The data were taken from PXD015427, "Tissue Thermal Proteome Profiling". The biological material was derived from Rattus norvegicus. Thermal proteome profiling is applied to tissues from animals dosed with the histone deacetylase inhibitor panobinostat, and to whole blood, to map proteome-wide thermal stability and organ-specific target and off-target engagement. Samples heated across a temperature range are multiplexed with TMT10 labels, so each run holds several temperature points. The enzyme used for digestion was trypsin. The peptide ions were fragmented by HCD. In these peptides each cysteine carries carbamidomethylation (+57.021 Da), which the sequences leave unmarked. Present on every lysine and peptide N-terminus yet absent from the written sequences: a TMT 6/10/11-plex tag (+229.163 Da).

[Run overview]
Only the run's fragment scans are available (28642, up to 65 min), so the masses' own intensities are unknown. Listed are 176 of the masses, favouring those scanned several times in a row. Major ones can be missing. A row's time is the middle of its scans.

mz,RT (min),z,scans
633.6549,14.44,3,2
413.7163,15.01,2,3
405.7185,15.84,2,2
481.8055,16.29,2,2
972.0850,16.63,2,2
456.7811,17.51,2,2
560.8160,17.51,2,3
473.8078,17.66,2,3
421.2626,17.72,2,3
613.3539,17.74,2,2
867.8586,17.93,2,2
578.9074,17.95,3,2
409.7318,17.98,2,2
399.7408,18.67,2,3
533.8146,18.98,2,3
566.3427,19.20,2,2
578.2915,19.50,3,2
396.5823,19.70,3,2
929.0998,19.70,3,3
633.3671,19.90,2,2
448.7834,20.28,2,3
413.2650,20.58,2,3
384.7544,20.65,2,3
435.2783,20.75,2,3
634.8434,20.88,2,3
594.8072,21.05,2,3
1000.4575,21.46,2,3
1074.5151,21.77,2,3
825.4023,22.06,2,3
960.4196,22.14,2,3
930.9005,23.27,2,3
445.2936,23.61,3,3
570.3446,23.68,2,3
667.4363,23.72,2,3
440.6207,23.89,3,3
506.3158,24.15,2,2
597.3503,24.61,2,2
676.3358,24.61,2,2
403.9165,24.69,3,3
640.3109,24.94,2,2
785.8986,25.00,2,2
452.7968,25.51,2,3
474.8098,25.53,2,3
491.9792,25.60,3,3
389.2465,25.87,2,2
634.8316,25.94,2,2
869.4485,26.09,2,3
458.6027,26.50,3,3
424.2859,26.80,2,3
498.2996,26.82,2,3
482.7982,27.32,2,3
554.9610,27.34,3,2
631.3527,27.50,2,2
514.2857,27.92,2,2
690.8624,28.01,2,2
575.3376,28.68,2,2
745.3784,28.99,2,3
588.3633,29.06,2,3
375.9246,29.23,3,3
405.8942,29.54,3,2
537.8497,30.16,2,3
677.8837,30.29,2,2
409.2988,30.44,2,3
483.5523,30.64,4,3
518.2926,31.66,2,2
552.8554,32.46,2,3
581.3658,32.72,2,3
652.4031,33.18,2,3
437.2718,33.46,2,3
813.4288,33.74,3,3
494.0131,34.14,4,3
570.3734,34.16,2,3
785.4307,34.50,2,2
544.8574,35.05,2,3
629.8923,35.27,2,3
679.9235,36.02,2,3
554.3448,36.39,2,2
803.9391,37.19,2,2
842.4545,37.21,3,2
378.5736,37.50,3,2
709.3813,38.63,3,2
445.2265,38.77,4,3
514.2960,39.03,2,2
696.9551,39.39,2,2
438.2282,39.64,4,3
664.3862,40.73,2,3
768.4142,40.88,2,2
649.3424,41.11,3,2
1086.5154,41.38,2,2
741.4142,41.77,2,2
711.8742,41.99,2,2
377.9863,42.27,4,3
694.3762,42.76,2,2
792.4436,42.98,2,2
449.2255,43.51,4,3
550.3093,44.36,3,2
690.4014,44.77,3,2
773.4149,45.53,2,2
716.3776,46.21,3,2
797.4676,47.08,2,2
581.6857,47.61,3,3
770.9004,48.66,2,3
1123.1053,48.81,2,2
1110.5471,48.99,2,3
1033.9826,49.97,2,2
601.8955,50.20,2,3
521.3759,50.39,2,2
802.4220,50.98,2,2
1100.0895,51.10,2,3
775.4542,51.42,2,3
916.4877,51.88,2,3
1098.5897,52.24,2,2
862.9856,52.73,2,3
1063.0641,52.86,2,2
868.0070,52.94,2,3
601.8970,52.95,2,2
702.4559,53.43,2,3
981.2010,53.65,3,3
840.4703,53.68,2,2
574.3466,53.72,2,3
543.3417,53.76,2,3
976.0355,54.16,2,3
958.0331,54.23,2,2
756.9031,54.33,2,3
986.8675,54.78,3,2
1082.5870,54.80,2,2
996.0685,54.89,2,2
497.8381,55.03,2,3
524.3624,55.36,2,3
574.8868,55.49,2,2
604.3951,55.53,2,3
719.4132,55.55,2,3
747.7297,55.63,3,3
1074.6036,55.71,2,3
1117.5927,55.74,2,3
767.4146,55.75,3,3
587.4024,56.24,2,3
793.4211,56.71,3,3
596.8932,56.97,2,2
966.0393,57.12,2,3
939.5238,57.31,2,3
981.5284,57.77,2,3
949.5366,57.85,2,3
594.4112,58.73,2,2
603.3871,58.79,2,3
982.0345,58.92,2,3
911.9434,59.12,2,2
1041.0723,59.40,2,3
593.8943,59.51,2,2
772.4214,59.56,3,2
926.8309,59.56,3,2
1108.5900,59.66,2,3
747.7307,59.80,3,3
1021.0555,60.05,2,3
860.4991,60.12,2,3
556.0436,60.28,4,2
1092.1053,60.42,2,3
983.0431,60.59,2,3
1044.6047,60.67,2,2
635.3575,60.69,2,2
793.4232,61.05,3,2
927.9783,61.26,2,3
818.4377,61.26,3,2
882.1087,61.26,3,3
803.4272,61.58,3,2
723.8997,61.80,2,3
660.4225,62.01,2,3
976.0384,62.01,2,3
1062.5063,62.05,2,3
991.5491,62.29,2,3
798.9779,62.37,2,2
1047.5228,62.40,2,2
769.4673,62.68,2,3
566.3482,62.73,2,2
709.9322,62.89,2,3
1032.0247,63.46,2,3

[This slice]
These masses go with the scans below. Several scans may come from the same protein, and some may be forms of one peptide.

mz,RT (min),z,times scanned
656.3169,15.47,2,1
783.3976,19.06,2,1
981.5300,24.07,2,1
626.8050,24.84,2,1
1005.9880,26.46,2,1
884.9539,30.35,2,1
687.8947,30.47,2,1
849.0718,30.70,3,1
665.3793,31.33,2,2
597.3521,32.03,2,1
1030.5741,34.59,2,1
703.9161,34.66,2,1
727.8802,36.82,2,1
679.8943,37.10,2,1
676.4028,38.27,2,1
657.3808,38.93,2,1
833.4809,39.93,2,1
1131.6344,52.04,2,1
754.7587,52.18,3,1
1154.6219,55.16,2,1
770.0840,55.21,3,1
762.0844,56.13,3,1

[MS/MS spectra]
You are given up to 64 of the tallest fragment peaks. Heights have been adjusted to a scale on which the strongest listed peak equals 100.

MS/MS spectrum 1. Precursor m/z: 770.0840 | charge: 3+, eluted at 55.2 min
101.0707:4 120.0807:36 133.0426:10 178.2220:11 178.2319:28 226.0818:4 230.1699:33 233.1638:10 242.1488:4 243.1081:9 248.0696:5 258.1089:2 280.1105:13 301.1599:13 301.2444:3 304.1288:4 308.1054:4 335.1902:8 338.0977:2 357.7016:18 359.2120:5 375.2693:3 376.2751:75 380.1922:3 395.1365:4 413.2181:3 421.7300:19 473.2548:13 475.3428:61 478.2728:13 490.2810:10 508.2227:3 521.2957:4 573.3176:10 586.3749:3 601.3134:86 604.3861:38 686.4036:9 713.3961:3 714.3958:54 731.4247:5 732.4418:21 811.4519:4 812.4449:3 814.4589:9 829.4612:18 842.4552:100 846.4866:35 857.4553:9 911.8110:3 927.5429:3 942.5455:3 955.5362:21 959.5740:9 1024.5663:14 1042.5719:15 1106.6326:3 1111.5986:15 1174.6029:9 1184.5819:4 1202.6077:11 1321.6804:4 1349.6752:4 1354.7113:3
First choice: ENQLQLSCFINQEVK [confident, 99%]
Ion assignments:
| m/z | ion |
|---|---|
| 101.0707 | imm. Q |
| 120.0807 | imm. F |
| 133.0426 | imm. C(cam) |
| 230.1699 | intact tag |
| 242.1488 | internal QL |
| 243.1081 | internal NQ |
| 248.0696 | internal SC |
| 258.1089 | internal QE |
| 280.1105 | internal CF-CO |
| 308.1054 | internal CF |
| 359.2120 | b1 |
| 376.2751 | y1 |
| 395.1365 | internal SCF |
| 473.2548 | b2 |
| 475.3428 | y2 |
| 508.2227 | internal LSCF |
| 573.3176 | a3 |
| 586.3749 | y3-H2O |
| 601.3134 | b3 |
| 604.3861 | y3 |
| 686.4036 | a4 |
| 714.3958 | b4 |
| 732.4418 | y4 |
| 814.4589 | a5 |
| 829.4612 | y5-NH3 |
| 842.4552 | b5 |
| 846.4866 | y5 |
| 927.5429 | a6 |
| 942.5455 | y6-NH3 |
| 955.5362 | b6 |
| 959.5740 | y6 |
| 1024.5663 | b7-H2O |
| 1042.5719 | b7 |
| 1106.6326 | y7 |
| 1174.6029 | a8 |
| 1184.5819 | b8-H2O |
| 1202.6077 | b8 |
| 1321.6804 | a9 |
| 1349.6752 | b9 |

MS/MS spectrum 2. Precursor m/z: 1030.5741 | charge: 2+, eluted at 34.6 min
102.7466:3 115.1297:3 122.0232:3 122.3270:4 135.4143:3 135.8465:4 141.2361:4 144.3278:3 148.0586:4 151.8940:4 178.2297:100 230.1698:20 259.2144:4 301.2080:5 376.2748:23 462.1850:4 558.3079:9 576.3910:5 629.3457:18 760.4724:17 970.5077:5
First choice: AQEAINNSVGSPSSIK [probable, 90%]
Ion assignments:
| m/z | ion |
|---|---|
| 230.1698 | intact tag |
| 301.2080 | b1 |
| 376.2748 | y1 |
| 558.3079 | b3 |
| 576.3910 | y3 |
| 629.3457 | b4 |
| 760.4724 | y5 |
| 970.5077 | b7 |

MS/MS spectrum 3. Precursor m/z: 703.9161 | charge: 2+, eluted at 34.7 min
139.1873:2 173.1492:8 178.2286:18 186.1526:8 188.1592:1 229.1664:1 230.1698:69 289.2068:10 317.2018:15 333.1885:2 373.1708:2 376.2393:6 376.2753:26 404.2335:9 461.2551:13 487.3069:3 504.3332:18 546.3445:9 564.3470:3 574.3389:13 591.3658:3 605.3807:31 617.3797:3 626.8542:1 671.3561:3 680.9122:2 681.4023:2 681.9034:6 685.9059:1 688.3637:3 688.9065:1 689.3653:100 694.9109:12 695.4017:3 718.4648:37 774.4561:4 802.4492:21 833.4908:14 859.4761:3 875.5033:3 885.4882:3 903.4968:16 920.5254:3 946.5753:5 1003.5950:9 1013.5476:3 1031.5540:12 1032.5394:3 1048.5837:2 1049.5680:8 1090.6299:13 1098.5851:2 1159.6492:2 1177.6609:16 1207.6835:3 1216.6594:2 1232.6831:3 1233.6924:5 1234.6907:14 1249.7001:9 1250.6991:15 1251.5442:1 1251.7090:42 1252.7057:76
First choice: SSGLDITQK [confident, 99%]
Ion assignments:
| m/z | ion |
|---|---|
| 230.1698 | intact tag |
| 289.2068 | a1 |
| 317.2018 | b1 |
| 373.1708 | internal SGLD |
| 376.2393 | a2 |
| 376.2753 | y1 |
| 404.2335 | b2 |
| 461.2551 | b3 |
| 487.3069 | y2-NH3 |
| 504.3332 | y2 |
| 546.3445 | a4 |
| 574.3389 | b4 |
| 605.3807 | y3 |
| 671.3561 | b5-H2O |
| 689.3653 | b5 |
| 694.9109 | parent-H2O^2+ |
| 695.4017 | parent-NH3^2+ |
| 718.4648 | y4 |
| 774.4561 | a6 |
| 802.4492 | b6 |
| 833.4908 | y5 |
| 875.5033 | a7 |
| 885.4882 | b7-H2O |
| 903.4968 | b7 |
| 946.5753 | y6 |
| 1003.5950 | y7 |
| 1013.5476 | b8-H2O |
| 1031.5540 | b8 |
| 1090.6299 | y8 |

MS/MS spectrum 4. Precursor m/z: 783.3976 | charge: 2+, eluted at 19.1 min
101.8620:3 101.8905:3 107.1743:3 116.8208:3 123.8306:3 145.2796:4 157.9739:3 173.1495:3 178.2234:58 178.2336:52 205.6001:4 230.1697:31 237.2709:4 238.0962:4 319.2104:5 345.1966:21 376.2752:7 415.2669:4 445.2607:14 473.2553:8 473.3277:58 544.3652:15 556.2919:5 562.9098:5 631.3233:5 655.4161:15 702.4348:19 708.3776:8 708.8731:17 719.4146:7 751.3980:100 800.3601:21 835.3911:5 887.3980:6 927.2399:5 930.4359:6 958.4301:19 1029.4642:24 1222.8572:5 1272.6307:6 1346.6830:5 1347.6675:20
First choice: DQM(+15.99)EDSAAPK [confident, 99%]
Ion assignments:
| m/z | ion |
|---|---|
| 230.1697 | intact tag |
| 345.1966 | b1 |
| 376.2752 | y1 |
| 445.2607 | a2 |
| 473.2553 | b2 |
| 473.3277 | y2 |
| 544.3652 | y3 |
| 556.2919 | b3-CH4SO |
| 702.4348 | y5 |
| 751.3980 | parent-CH4SO^2+ |
| 800.3601 | b5-CH4SO |
| 887.3980 | b6-CH4SO |
| 958.4301 | b7-CH4SO |
| 1029.4642 | b8-CH4SO |

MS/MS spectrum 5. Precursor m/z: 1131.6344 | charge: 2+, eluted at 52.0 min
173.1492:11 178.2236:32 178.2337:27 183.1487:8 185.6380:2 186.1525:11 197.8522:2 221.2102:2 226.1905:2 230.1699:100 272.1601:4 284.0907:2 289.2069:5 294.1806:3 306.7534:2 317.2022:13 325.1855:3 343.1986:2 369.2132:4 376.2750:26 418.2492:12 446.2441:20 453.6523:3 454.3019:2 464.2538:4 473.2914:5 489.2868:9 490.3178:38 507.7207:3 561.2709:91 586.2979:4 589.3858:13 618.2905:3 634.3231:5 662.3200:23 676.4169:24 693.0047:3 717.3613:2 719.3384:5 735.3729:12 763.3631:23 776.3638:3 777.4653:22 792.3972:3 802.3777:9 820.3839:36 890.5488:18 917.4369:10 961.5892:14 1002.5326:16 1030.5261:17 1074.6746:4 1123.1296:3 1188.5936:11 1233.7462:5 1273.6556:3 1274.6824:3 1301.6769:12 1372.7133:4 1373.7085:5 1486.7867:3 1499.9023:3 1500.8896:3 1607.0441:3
First choice: SEDTTGPITGLALTSVNK [confident, 99%]
Ion assignments:
| m/z | ion |
|---|---|
| 230.1699 | intact tag |
| 272.1601 | internal ITG |
| 289.2069 | a1 |
| 317.2022 | b1 |
| 343.1986 | internal TGLA |
| 369.2132 | internal TGPI |
| 376.2750 | y1 |
| 418.2492 | a2 |
| 446.2441 | b2 |
| 473.2914 | y2-NH3 |
| 490.3178 | y2 |
| 561.2709 | b3 |
| 589.3858 | y3 |
| 634.3231 | a4 |
| 662.3200 | b4 |
| 676.4169 | y4 |
| 735.3729 | a5 |
| 763.3631 | b5 |
| 777.4653 | y5 |
| 792.3972 | a6 |
| 802.3777 | b6-H2O |
| 820.3839 | b6 |
| 890.5488 | y6 |
| 917.4369 | b7 |
| 961.5892 | y7 |
| 1002.5326 | a8 |
| 1030.5261 | b8 |
| 1074.6746 | y8 |
| 1188.5936 | b10 |
| 1301.6769 | b11 |
| 1372.7133 | b12 |
| 1373.7085 | b12 isotope |
| 1499.9023 | y13 |

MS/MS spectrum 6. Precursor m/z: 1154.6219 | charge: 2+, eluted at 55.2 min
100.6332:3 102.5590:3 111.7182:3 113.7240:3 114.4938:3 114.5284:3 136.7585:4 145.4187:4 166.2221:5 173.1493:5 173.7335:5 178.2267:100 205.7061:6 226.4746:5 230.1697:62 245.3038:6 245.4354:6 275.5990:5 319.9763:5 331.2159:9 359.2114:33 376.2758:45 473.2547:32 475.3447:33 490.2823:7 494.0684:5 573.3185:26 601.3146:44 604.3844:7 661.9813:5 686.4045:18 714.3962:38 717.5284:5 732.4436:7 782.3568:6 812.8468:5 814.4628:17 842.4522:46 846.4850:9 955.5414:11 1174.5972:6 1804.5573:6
Same neutral mass as scan 1, at another charge and at about the same time. The peaks in common include scan 1's b4, b5, b6, y1, y2, y3, y4 and y5.
First choice: ENQLQLSCFINQEVK [confident, 99%]
Ion assignments:
| m/z | ion |
|---|---|
| 230.1697 | intact tag |
| 331.2159 | a1 |
| 359.2114 | b1 |
| 376.2758 | y1 |
| 473.2547 | b2 |
| 475.3447 | y2 |
| 573.3185 | a3 |
| 601.3146 | b3 |
| 604.3844 | y3 |
| 686.4045 | a4 |
| 714.3962 | b4 |
| 732.4436 | y4 |
| 814.4628 | a5 |
| 842.4522 | b5 |
| 846.4850 | y5 |
| 955.5414 | b6 |

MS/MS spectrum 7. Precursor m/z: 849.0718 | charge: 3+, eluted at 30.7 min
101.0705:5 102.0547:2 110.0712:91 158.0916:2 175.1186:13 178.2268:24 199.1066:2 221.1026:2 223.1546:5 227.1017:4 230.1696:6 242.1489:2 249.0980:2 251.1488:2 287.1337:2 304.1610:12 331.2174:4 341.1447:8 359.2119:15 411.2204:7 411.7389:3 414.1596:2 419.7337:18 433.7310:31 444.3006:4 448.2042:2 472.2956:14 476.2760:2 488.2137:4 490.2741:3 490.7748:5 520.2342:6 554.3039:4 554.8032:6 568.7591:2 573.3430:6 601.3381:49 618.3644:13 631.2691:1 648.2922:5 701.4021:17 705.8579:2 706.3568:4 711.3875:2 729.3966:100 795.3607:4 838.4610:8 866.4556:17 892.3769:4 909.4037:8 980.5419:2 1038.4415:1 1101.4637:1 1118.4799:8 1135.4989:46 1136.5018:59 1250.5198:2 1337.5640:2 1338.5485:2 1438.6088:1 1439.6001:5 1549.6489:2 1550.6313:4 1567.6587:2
First choice: ELEQHIQTSDPENFQSEER [confident, 99%]
Ion assignments:
| m/z | ion |
|---|---|
| 101.0705 | imm. Q |
| 102.0547 | imm. E |
| 110.0712 | imm. H |
| 158.0916 | y1-NH3 |
| 175.1186 | y1 |
| 199.1066 | internal PE-CO |
| 223.1546 | internal HI-CO |
| 227.1017 | internal PE |
| 230.1696 | intact tag |
| 242.1489 | internal IQ |
| 251.1488 | internal HI |
| 287.1337 | y2-NH3 |
| 304.1610 | y2 |
| 331.2174 | a1 |
| 341.1447 | internal PEN |
| 359.2119 | b1 |
| 433.7310 | b5^2+ |
| 444.3006 | a2 |
| 472.2956 | b2 |
| 488.2137 | internal PENF |
| 490.2741 | b6^2+ |
| 520.2342 | y4 |
| 554.3039 | b7^2+ |
| 573.3430 | a3 |
| 601.3381 | b3 |
| 631.2691 | y5-NH3 |
| 648.2922 | y5 |
| 701.4021 | a4 |
| 705.8579 | b10^2+ |
| 711.3875 | b4-H2O |
| 729.3966 | b4 |
| 795.3607 | y6 |
| 838.4610 | a5 |
| 866.4556 | b5 |
| 892.3769 | y7-NH3 |
| 909.4037 | y7 |
| 1038.4415 | y8 |
| 1118.4799 | y9-NH3 |
| 1135.4989 | y9 |
| 1136.5018 | y9 isotope |
| 1250.5198 | y10 |
| 1337.5640 | y11 |
| 1438.6088 | y12 |
| 1549.6489 | y13-NH3 |

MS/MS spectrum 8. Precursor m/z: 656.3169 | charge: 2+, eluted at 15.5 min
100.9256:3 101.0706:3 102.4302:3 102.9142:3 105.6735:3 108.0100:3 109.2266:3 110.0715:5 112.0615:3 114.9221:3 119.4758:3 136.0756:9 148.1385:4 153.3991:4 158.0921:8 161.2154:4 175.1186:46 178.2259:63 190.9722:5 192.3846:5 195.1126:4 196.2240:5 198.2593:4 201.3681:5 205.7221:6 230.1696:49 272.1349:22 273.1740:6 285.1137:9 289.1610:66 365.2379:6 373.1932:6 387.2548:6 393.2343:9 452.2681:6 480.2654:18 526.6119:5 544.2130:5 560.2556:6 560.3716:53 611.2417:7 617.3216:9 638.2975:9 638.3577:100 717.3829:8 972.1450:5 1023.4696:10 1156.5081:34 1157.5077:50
First choice: YSHQYDNR [confident, 98%]
Ion assignments:
| m/z | ion |
|---|---|
| 101.0706 | imm. Q |
| 110.0715 | imm. H |
| 136.0756 | imm. Y |
| 158.0921 | y1-NH3 |
| 175.1186 | y1 |
| 230.1696 | intact tag |
| 272.1349 | y2-NH3 |
| 289.1610 | y2 |
| 365.2379 | a1 |
| 373.1932 | b4^2+ |
| 393.2343 | b1 |
| 452.2681 | a2 |
| 480.2654 | b2 |
| 544.2130 | internal HQYD |
| 560.2556 | b7-H2O^2+ |
| 617.3216 | b3 |
| 1023.4696 | b6 |

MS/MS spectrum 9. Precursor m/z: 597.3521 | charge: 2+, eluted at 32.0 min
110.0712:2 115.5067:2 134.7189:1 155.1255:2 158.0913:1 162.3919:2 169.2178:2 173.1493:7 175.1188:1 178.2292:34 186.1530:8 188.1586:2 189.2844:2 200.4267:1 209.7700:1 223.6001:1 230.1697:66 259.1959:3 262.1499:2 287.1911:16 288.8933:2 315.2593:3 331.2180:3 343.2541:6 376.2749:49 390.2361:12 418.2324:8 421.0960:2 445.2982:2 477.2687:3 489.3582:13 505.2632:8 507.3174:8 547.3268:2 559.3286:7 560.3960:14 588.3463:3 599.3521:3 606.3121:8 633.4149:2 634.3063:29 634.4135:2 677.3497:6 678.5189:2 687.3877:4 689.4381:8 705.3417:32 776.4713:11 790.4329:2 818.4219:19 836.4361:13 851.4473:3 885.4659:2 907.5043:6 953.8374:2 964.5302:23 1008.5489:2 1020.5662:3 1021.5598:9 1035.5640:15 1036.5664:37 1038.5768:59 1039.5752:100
First choice: GMSEALK [confident, 99%]
Ion assignments:
| m/z | ion |
|---|---|
| 230.1697 | intact tag |
| 259.1959 | a1 |
| 287.1911 | b1 |
| 376.2749 | y1 |
| 390.2361 | a2 |
| 418.2324 | b2 |
| 477.2687 | a3 |
| 489.3582 | y2 |
| 505.2632 | b3 |
| 560.3960 | y3 |
| 588.3463 | parent-H2O^2+ |
| 606.3121 | a4 |
| 634.3063 | b4 |
| 677.3497 | a5 |
| 689.4381 | y4 |
| 705.3417 | b5 |
| 776.4713 | y5 |
| 790.4329 | a6 |
| 818.4219 | b6 |
| 907.5043 | y6 |

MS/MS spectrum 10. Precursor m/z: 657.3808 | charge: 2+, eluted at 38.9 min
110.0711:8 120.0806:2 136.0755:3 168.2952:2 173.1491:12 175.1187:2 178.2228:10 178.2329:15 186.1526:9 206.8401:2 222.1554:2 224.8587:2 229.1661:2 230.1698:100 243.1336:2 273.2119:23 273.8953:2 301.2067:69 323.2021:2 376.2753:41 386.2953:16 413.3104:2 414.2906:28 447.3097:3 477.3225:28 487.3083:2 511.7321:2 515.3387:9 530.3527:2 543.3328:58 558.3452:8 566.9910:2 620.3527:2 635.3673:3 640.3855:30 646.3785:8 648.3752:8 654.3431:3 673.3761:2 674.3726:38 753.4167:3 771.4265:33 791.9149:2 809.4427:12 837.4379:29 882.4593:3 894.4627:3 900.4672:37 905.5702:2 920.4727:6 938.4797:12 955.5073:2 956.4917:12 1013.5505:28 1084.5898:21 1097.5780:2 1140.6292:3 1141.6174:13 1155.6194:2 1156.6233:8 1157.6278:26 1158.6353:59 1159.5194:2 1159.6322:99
First choice: AIEMYTK [confident, 99%]
Ion assignments:
| m/z | ion |
|---|---|
| 136.0755 | imm. Y |
| 230.1698 | intact tag |
| 243.1336 | internal IE |
| 273.2119 | a1 |
| 301.2067 | b1 |
| 376.2753 | y1 |
| 386.2953 | a2 |
| 414.2906 | b2 |
| 477.3225 | y2 |
| 515.3387 | a3 |
| 543.3328 | b3 |
| 640.3855 | y3 |
| 646.3785 | a4 |
| 648.3752 | parent-H2O^2+ |
| 674.3726 | b4 |
| 753.4167 | y4-H2O |
| 771.4265 | y4 |
| 809.4427 | a5 |
| 837.4379 | b5 |
| 882.4593 | y5-H2O |
| 900.4672 | y5 |
| 920.4727 | b6-H2O |
| 938.4797 | b6 |
| 1013.5505 | y6 |

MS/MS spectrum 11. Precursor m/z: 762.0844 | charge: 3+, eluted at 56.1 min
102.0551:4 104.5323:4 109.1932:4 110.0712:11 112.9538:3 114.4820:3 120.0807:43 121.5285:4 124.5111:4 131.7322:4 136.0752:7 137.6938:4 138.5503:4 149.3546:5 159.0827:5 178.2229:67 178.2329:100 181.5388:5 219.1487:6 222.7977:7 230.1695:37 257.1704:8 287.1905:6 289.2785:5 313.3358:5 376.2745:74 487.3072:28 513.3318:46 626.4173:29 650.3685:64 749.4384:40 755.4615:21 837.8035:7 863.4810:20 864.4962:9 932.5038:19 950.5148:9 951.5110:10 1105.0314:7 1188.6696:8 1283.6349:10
First choice: GVTYVNSFGEFVELHK [confident, 99%]
Ion assignments:
| m/z | ion |
|---|---|
| 102.0551 | imm. E |
| 110.0712 | imm. H |
| 120.0807 | imm. F |
| 136.0752 | imm. Y |
| 230.1695 | intact tag |
| 257.1704 | y2^2+ |
| 287.1905 | b1 |
| 376.2745 | y1 |
| 487.3072 | b3 |
| 513.3318 | y2 |
| 626.4173 | y3 |
| 650.3685 | b4 |
| 749.4384 | b5 |
| 755.4615 | y4 |
| 863.4810 | b6 |
| 932.5038 | b7-H2O |
| 950.5148 | b7 |
| 951.5110 | b7 isotope |
| 1283.6349 | b10 |

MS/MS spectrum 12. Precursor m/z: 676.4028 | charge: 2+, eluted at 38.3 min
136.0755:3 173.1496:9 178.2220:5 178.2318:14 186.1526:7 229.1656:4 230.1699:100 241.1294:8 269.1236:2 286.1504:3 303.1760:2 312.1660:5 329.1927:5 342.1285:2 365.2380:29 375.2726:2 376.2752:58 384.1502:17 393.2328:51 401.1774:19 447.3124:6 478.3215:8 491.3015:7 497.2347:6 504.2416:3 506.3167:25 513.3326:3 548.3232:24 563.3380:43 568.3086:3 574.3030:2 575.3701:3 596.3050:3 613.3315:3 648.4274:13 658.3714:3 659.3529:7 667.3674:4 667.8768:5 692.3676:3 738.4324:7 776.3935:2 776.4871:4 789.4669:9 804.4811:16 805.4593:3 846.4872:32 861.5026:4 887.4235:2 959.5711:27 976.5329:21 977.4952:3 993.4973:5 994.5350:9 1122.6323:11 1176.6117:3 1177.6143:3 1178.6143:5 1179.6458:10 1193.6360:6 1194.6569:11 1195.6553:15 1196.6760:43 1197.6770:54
First choice: YLGIQGDK [confident, 99%]
Ion assignments:
| m/z | ion |
|---|---|
| 136.0755 | imm. Y |
| 230.1699 | intact tag |
| 365.2380 | a1 |
| 376.2752 | y1 |
| 393.2328 | b1 |
| 478.3215 | a2 |
| 491.3015 | y2 |
| 506.3167 | b2 |
| 548.3232 | y3 |
| 563.3380 | b3 |
| 658.3714 | y4-H2O |
| 659.3529 | y4-NH3 |
| 776.4871 | a5 |
| 789.4669 | y5 |
| 804.4811 | b5 |
| 846.4872 | y6 |
| 861.5026 | b6 |
| 959.5711 | y7 |
| 976.5329 | b7 |

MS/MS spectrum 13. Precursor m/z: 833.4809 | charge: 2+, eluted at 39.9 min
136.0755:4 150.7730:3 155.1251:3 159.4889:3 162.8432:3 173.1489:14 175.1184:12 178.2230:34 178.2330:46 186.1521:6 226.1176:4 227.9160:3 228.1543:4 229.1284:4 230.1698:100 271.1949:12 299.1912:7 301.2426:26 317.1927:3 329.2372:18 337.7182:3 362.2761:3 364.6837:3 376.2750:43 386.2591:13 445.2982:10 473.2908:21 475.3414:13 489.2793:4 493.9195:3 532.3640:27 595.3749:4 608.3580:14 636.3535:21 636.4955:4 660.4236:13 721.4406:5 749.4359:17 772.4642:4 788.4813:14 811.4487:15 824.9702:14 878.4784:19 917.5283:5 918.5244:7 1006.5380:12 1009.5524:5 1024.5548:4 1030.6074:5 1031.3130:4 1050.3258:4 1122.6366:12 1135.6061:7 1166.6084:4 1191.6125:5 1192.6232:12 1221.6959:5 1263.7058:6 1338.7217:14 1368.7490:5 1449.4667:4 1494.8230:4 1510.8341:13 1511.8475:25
First choice: VGSYLEQQGVK [confident, 99%]
Ion assignments:
| m/z | ion |
|---|---|
| 136.0755 | imm. Y |
| 230.1698 | intact tag |
| 301.2426 | a1 |
| 329.2372 | b1 |
| 376.2750 | y1 |
| 386.2591 | b2 |
| 445.2982 | a3 |
| 473.2908 | b3 |
| 475.3414 | y2 |
| 532.3640 | y3 |
| 608.3580 | a4 |
| 636.3535 | b4 |
| 660.4236 | y4 |
| 721.4406 | a5 |
| 749.4359 | b5 |
| 788.4813 | y5 |
| 824.9702 | parent-NH3^2+ |
| 878.4784 | b6 |
| 917.5283 | y6 |
| 1006.5380 | b7 |
| 1030.6074 | y7 |
| 1191.6125 | b9 |

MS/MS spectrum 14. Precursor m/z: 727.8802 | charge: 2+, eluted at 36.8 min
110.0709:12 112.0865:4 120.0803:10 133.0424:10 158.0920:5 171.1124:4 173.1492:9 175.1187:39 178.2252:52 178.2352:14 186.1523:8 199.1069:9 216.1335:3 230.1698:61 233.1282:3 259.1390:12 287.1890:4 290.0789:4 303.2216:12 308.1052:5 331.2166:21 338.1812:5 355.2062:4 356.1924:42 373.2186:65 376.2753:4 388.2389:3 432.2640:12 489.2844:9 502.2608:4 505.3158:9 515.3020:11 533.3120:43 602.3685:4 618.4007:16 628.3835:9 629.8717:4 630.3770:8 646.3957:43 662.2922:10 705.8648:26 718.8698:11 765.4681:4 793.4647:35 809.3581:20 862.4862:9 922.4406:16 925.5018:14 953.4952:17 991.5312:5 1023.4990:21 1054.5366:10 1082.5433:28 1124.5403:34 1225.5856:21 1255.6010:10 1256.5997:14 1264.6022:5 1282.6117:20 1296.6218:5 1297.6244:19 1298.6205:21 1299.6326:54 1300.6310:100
First choice: TTTIFCEPTR [confident, 99%]
Ion assignments:
| m/z | ion |
|---|---|
| 112.0865 | imm. R-NH3 |
| 120.0803 | imm. F |
| 133.0424 | imm. C(cam) |
| 158.0920 | y1-NH3 |
| 171.1124 | internal PT-CO |
| 175.1187 | y1 |
| 199.1069 | internal PT |
| 230.1698 | intact tag |
| 259.1390 | y2-NH3 |
| 290.0789 | internal CE |
| 303.2216 | a1 |
| 308.1052 | internal FC |
| 331.2166 | b1 |
| 355.2062 | y3-H2O |
| 356.1924 | y3-NH3 |
| 373.2186 | y3 |
| 432.2640 | b2 |
| 502.2608 | y4 |
| 505.3158 | a3 |
| 515.3020 | b3-H2O |
| 533.3120 | b3 |
| 618.4007 | a4 |
| 628.3835 | b4-H2O |
| 646.3957 | b4 |
| 662.2922 | y5 |
| 718.8698 | parent-H2O^2+ |
| 765.4681 | a5 |
| 793.4647 | b5 |
| 809.3581 | y6 |
| 922.4406 | y7 |
| 925.5018 | a6 |
| 953.4952 | b6 |
| 1023.4990 | y8 |
| 1054.5366 | a7 |
| 1082.5433 | b7 |
| 1124.5403 | y9 |

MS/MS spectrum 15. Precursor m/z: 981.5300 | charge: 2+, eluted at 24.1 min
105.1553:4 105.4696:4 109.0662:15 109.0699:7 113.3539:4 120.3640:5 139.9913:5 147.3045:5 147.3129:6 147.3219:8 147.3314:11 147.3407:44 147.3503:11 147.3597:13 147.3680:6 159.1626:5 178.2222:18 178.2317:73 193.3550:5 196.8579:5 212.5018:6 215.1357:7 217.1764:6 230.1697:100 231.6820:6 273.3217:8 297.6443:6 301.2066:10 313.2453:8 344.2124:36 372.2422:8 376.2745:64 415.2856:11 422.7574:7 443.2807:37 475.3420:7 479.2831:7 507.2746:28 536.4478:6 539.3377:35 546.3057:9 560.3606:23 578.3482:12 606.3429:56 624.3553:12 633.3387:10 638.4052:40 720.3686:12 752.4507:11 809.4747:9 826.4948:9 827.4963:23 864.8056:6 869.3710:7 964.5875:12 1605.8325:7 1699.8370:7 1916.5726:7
First choice: AASSSSPGSPVASSPSK [probable, 90%]
Ion assignments:
| m/z | ion |
|---|---|
| 230.1697 | intact tag |
| 301.2066 | b1 |
| 372.2422 | b2 |
| 376.2745 | y1 |
| 546.3057 | b4 |
| 560.3606 | y3 |
| 633.3387 | b5 |
| 720.3686 | b6 |

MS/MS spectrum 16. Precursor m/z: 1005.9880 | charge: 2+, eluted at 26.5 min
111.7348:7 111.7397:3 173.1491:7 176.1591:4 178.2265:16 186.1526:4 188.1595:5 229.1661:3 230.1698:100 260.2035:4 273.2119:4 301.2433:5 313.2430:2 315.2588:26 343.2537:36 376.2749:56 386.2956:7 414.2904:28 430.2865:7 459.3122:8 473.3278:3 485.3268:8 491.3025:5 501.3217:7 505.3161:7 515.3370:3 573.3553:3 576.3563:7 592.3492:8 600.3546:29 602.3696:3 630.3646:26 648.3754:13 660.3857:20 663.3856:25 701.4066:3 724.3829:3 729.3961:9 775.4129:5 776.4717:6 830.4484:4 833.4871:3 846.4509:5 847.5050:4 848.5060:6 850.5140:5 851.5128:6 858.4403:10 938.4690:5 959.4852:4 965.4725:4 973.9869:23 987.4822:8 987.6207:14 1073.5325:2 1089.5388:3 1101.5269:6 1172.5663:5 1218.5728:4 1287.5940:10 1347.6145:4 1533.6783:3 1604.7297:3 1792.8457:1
First choice: LAADEEENADSNM(+15.99)K [confident, 99%]
Ion assignments:
| m/z | ion |
|---|---|
| 230.1698 | intact tag |
| 315.2588 | a1 |
| 343.2537 | b1 |
| 376.2749 | y1 |
| 386.2956 | a2 |
| 414.2904 | b2 |
| 459.3122 | y2-CH4SO |
| 485.3268 | b3 |
| 573.3553 | y3-CH4SO |
| 600.3546 | b4 |
| 660.3857 | y4-CH4SO |
| 701.4066 | a5 |
| 724.3829 | y4 |
| 729.3961 | b5 |
| 775.4129 | y5-CH4SO |
| 830.4484 | a6 |
| 846.4509 | y6-CH4SO |
| 858.4403 | b6 |
| 959.4852 | a7 |
| 973.9869 | parent-CH4SO^2+ |
| 987.4822 | b7 |
| 1073.5325 | a8 |
| 1089.5388 | y8-CH4SO |
| 1101.5269 | b8 |
| 1172.5663 | b9 |
| 1218.5728 | y9-CH4SO |
| 1287.5940 | b10 |
| 1347.6145 | y10-CH4SO |
| 1533.6783 | y12-CH4SO |
| 1604.7297 | y13-CH4SO |

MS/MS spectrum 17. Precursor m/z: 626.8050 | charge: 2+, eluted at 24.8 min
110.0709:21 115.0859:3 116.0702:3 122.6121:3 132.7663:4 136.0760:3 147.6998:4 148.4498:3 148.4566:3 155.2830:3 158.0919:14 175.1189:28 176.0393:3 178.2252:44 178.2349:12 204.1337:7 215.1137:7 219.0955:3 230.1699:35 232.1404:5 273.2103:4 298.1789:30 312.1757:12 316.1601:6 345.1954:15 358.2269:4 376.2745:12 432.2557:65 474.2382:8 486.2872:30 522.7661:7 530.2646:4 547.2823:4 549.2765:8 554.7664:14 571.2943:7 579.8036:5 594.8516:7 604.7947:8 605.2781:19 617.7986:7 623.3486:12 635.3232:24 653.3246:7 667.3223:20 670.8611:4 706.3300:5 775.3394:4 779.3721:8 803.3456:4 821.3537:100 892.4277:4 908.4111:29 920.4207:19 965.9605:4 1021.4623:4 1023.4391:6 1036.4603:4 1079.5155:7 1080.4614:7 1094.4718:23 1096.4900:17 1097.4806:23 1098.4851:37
First choice: DEMTDVTGR [confident, 99%]
Ion assignments:
| m/z | ion |
|---|---|
| 158.0919 | y1-NH3 |
| 175.1189 | y1 |
| 215.1137 | y2-NH3 |
| 230.1699 | intact tag |
| 232.1404 | y2 |
| 316.1601 | y3-NH3 |
| 345.1954 | b1 |
| 432.2557 | y4 |
| 474.2382 | b2 |
| 547.2823 | y5 |
| 605.2781 | b3 |
| 617.7986 | parent-H2O^2+ |
| 706.3300 | b4 |
| 779.3721 | y7 |
| 803.3456 | b5-H2O |
| 821.3537 | b5 |
| 892.4277 | a6 |
| 908.4111 | y8 |
| 920.4207 | b6 |
| 1021.4623 | b7 |

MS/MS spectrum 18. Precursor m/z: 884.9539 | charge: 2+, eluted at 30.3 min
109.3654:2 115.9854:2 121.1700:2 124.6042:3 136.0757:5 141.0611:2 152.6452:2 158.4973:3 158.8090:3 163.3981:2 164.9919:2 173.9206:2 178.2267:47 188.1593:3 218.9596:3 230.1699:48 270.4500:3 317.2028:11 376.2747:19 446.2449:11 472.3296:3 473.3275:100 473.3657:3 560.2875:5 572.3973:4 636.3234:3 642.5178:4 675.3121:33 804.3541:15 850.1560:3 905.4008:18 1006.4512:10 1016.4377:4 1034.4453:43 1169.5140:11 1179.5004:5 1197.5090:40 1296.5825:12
First choice: SENDETEYVPK [confident, 99%]
Ion assignments:
| m/z | ion |
|---|---|
| 136.0757 | imm. Y |
| 230.1699 | intact tag |
| 317.2028 | b1 |
| 376.2747 | y1 |
| 446.2449 | b2 |
| 473.3275 | y2 |
| 560.2875 | b3 |
| 572.3973 | y3 |
| 675.3121 | b4 |
| 804.3541 | b5 |
| 905.4008 | b6 |
| 1006.4512 | a7 |
| 1016.4377 | b7-H2O |
| 1034.4453 | b7 |
| 1169.5140 | a8 |
| 1179.5004 | b8-H2O |
| 1197.5090 | b8 |
| 1296.5825 | b9 |

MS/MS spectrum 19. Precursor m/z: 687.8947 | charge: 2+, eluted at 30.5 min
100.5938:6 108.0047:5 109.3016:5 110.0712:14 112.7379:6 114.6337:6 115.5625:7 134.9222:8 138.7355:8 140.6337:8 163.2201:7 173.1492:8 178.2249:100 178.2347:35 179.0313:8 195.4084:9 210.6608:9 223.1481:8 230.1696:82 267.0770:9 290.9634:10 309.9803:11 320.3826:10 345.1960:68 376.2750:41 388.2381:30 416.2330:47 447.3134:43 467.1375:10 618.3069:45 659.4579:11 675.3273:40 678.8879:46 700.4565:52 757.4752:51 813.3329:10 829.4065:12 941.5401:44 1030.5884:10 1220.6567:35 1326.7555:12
First choice: DAW(+15.99)GPGVAK [probable, 90%]
Ion assignments:
| m/z | ion |
|---|---|
| 230.1696 | intact tag |
| 345.1960 | b1 |
| 376.2750 | y1 |
| 388.2381 | a2 |
| 416.2330 | b2 |
| 447.3134 | y2 |
| 618.3069 | b3 |
| 675.3273 | b4 |
| 678.8879 | parent-H2O^2+ |
| 700.4565 | y5 |
| 757.4752 | y6 |
| 829.4065 | b6 |
| 1030.5884 | y8 |

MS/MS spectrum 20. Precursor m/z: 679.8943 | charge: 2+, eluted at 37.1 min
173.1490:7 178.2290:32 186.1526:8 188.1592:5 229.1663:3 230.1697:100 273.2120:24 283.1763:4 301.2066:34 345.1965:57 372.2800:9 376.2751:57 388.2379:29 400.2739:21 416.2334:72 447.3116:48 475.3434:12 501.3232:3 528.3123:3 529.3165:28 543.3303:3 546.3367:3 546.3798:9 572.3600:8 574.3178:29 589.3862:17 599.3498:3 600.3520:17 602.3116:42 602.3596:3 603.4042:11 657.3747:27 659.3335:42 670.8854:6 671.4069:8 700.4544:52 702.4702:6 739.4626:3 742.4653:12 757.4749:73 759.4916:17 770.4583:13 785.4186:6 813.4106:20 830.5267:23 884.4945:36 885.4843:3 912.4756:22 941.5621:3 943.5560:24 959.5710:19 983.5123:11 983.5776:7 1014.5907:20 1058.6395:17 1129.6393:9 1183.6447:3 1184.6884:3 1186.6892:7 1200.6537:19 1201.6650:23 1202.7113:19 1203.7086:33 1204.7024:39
Compared with scan 19, this peptide measures about 16.00 Da lighter. Recurring here: that scan's b1, b2, y1, y2, y5 and y6. Shifted by that mass: scan 19's b3 to 602.3116, b4 to 659.3335, b6 to 813.4106, y8 to 1014.5907.
First choice: DAWGPGVAK [confident, 99%]
Ion assignments:
| m/z | ion |
|---|---|
| 230.1697 | intact tag |
| 345.1965 | b1 |
| 376.2751 | y1 |
| 388.2379 | a2 |
| 416.2334 | b2 |
| 447.3116 | y2 |
| 546.3798 | y3 |
| 574.3178 | a3 |
| 602.3116 | b3 |
| 603.4042 | y4 |
| 659.3335 | b4 |
| 670.8854 | parent-H2O^2+ |
| 700.4544 | y5 |
| 757.4749 | y6 |
| 813.4106 | b6 |
| 912.4756 | b7 |
| 943.5560 | y7 |
| 983.5123 | b8 |
| 1014.5907 | y8 |

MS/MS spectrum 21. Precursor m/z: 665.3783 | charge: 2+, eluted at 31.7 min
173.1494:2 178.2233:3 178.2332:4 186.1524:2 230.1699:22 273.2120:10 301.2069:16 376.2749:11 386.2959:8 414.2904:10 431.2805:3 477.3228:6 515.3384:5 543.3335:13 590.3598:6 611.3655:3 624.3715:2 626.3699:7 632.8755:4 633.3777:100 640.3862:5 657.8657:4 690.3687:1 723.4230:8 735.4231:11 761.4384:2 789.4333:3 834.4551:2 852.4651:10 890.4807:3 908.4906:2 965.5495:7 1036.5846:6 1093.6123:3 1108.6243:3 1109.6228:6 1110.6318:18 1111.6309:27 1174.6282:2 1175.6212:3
Compared with scan 10, the neutral mass is about 15.99 Da heavier. Recurring here: that scan's b1, b2, b3, y1, y2 and y3. Moved by the same mass: scan 10's b4 to 690.3687.
First choice: AIEM(+15.99)YTK [confident, 99%]
Ion assignments:
| m/z | ion |
|---|---|
| 230.1699 | intact tag |
| 273.2120 | a1 |
| 301.2069 | b1 |
| 376.2749 | y1 |
| 386.2959 | a2 |
| 414.2904 | b2 |
| 477.3228 | y2 |
| 515.3384 | a3 |
| 543.3335 | b3 |
| 626.3699 | b4-CH4SO |
| 633.3777 | parent-CH4SO^2+ |
| 640.3862 | y3 |
| 690.3687 | b4 |
| 723.4230 | y4-CH4SO |
| 789.4333 | b5-CH4SO |
| 852.4651 | y5-CH4SO |
| 890.4807 | b6-CH4SO |
| 965.5495 | y6-CH4SO |

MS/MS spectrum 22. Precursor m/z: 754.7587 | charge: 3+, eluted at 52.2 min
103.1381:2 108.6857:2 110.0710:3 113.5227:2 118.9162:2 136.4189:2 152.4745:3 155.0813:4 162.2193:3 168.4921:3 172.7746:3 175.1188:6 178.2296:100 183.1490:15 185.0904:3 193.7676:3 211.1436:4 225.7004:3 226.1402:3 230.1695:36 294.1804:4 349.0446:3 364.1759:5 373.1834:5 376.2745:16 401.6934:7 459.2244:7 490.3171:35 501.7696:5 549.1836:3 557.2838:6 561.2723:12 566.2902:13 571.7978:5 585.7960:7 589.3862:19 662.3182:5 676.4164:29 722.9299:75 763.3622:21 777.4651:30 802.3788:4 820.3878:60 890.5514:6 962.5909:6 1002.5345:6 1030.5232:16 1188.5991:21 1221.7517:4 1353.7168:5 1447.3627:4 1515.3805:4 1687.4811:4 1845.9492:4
Same neutral mass as scan 5, at another charge and at about the same time. Shared peaks include that scan's b8, b10, y1, y2, y3, y4, y5 and y6.
First choice: SEDTTGPITGLALTSVNK [confident, 99%]
Ion assignments:
| m/z | ion |
|---|---|
| 155.0813 | internal GP |
| 183.1490 | internal PI-CO |
| 211.1436 | internal PI |
| 230.1695 | intact tag |
| 376.2745 | y1 |
| 490.3171 | y2 |
| 561.2723 | b3 |
| 589.3862 | y3 |
| 662.3182 | b4 |
| 676.4164 | y4 |
| 763.3622 | b5 |
| 777.4651 | y5 |
| 802.3788 | b6-H2O |
| 820.3878 | b6 |
| 890.5514 | y6 |
| 1002.5345 | a8 |
| 1030.5232 | b8 |
| 1188.5991 | b10 |

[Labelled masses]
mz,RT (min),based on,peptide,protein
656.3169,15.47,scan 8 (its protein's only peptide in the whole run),YSHQYDNR,Zfyve1 (rests on one peptide)
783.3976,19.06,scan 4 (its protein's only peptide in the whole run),DQM(+15.99)EDSAAPK,Larp4 (rests on one peptide)
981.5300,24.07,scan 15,AASSSSPGSPVASSPSK,Gbf1
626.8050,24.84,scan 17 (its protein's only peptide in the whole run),DEMTDVTGR,Ago2 (rests on one peptide)
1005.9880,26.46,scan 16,LAADEEENADSNM(+15.99)K,Tfrc
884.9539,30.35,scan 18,SENDETEYVPK,Tfrc
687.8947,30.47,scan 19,DAW(+15.99)GPGVAK,Tfrc
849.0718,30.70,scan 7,ELEQHIQTSDPENFQSEER,Usp47
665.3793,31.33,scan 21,AIEM(+15.99)YTK,thioredoxin-disulfide reductase (NADPH) (A6IB66)
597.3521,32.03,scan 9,GMSEALK,Aamdc
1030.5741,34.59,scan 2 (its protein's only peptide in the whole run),AQEAINNSVGSPSSIK,Odad4 (rests on one peptide)
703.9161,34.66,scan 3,SSGLDITQK,thioredoxin-disulfide reductase (NADPH) (A6IB66)
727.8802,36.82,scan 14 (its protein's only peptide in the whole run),TTTIFCEPTR,Cabyr (rests on one peptide)
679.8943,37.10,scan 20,DAWGPGVAK,Tfrc
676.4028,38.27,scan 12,YLGIQGDK,thioredoxin-disulfide reductase (NADPH) (A6IB66)
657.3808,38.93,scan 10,AIEMYTK,thioredoxin-disulfide reductase (NADPH) (A6IB66)
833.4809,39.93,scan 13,VGSYLEQQGVK,thioredoxin-disulfide reductase (NADPH) (A6IB66)
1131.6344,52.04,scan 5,SEDTTGPITGLALTSVNK,Gbf1
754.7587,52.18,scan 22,SEDTTGPITGLALTSVNK,Gbf1
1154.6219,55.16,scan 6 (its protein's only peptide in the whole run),ENQLQLSCFINQEVK,Usp14 (rests on one peptide)
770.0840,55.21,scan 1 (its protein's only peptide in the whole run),ENQLQLSCFINQEVK,Usp14 (rests on one peptide)
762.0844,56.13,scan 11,GVTYVNSFGEFVELHK,thioredoxin-disulfide reductase (NADPH) (A6IB66)

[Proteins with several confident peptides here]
- Scans 3, 10, 11, 12, 13 and 21: 5 peptides of thioredoxin-disulfide reductase (NADPH) (Txnrd3_predicted, A6IB66). These scans cover residues 55-70, 98-105, 167-177, 321-327 and 418-426 of its 428 residues.
- Scans 5, 15 and 22: 2 peptides of Golgi brefeldin A resistant guanine nucleotide exchange factor 1 (Gbf1, F1M8X9). These scans cover residues 74-91 and 1779-1795 of its 1862 residues.
- Scans 16, 18, 19 and 20: 3 peptides of Transferrin receptor protein 1 (Tfrc, Q99376). These scans cover residues 40-53, 110-120 and 411-419 of its 761 residues.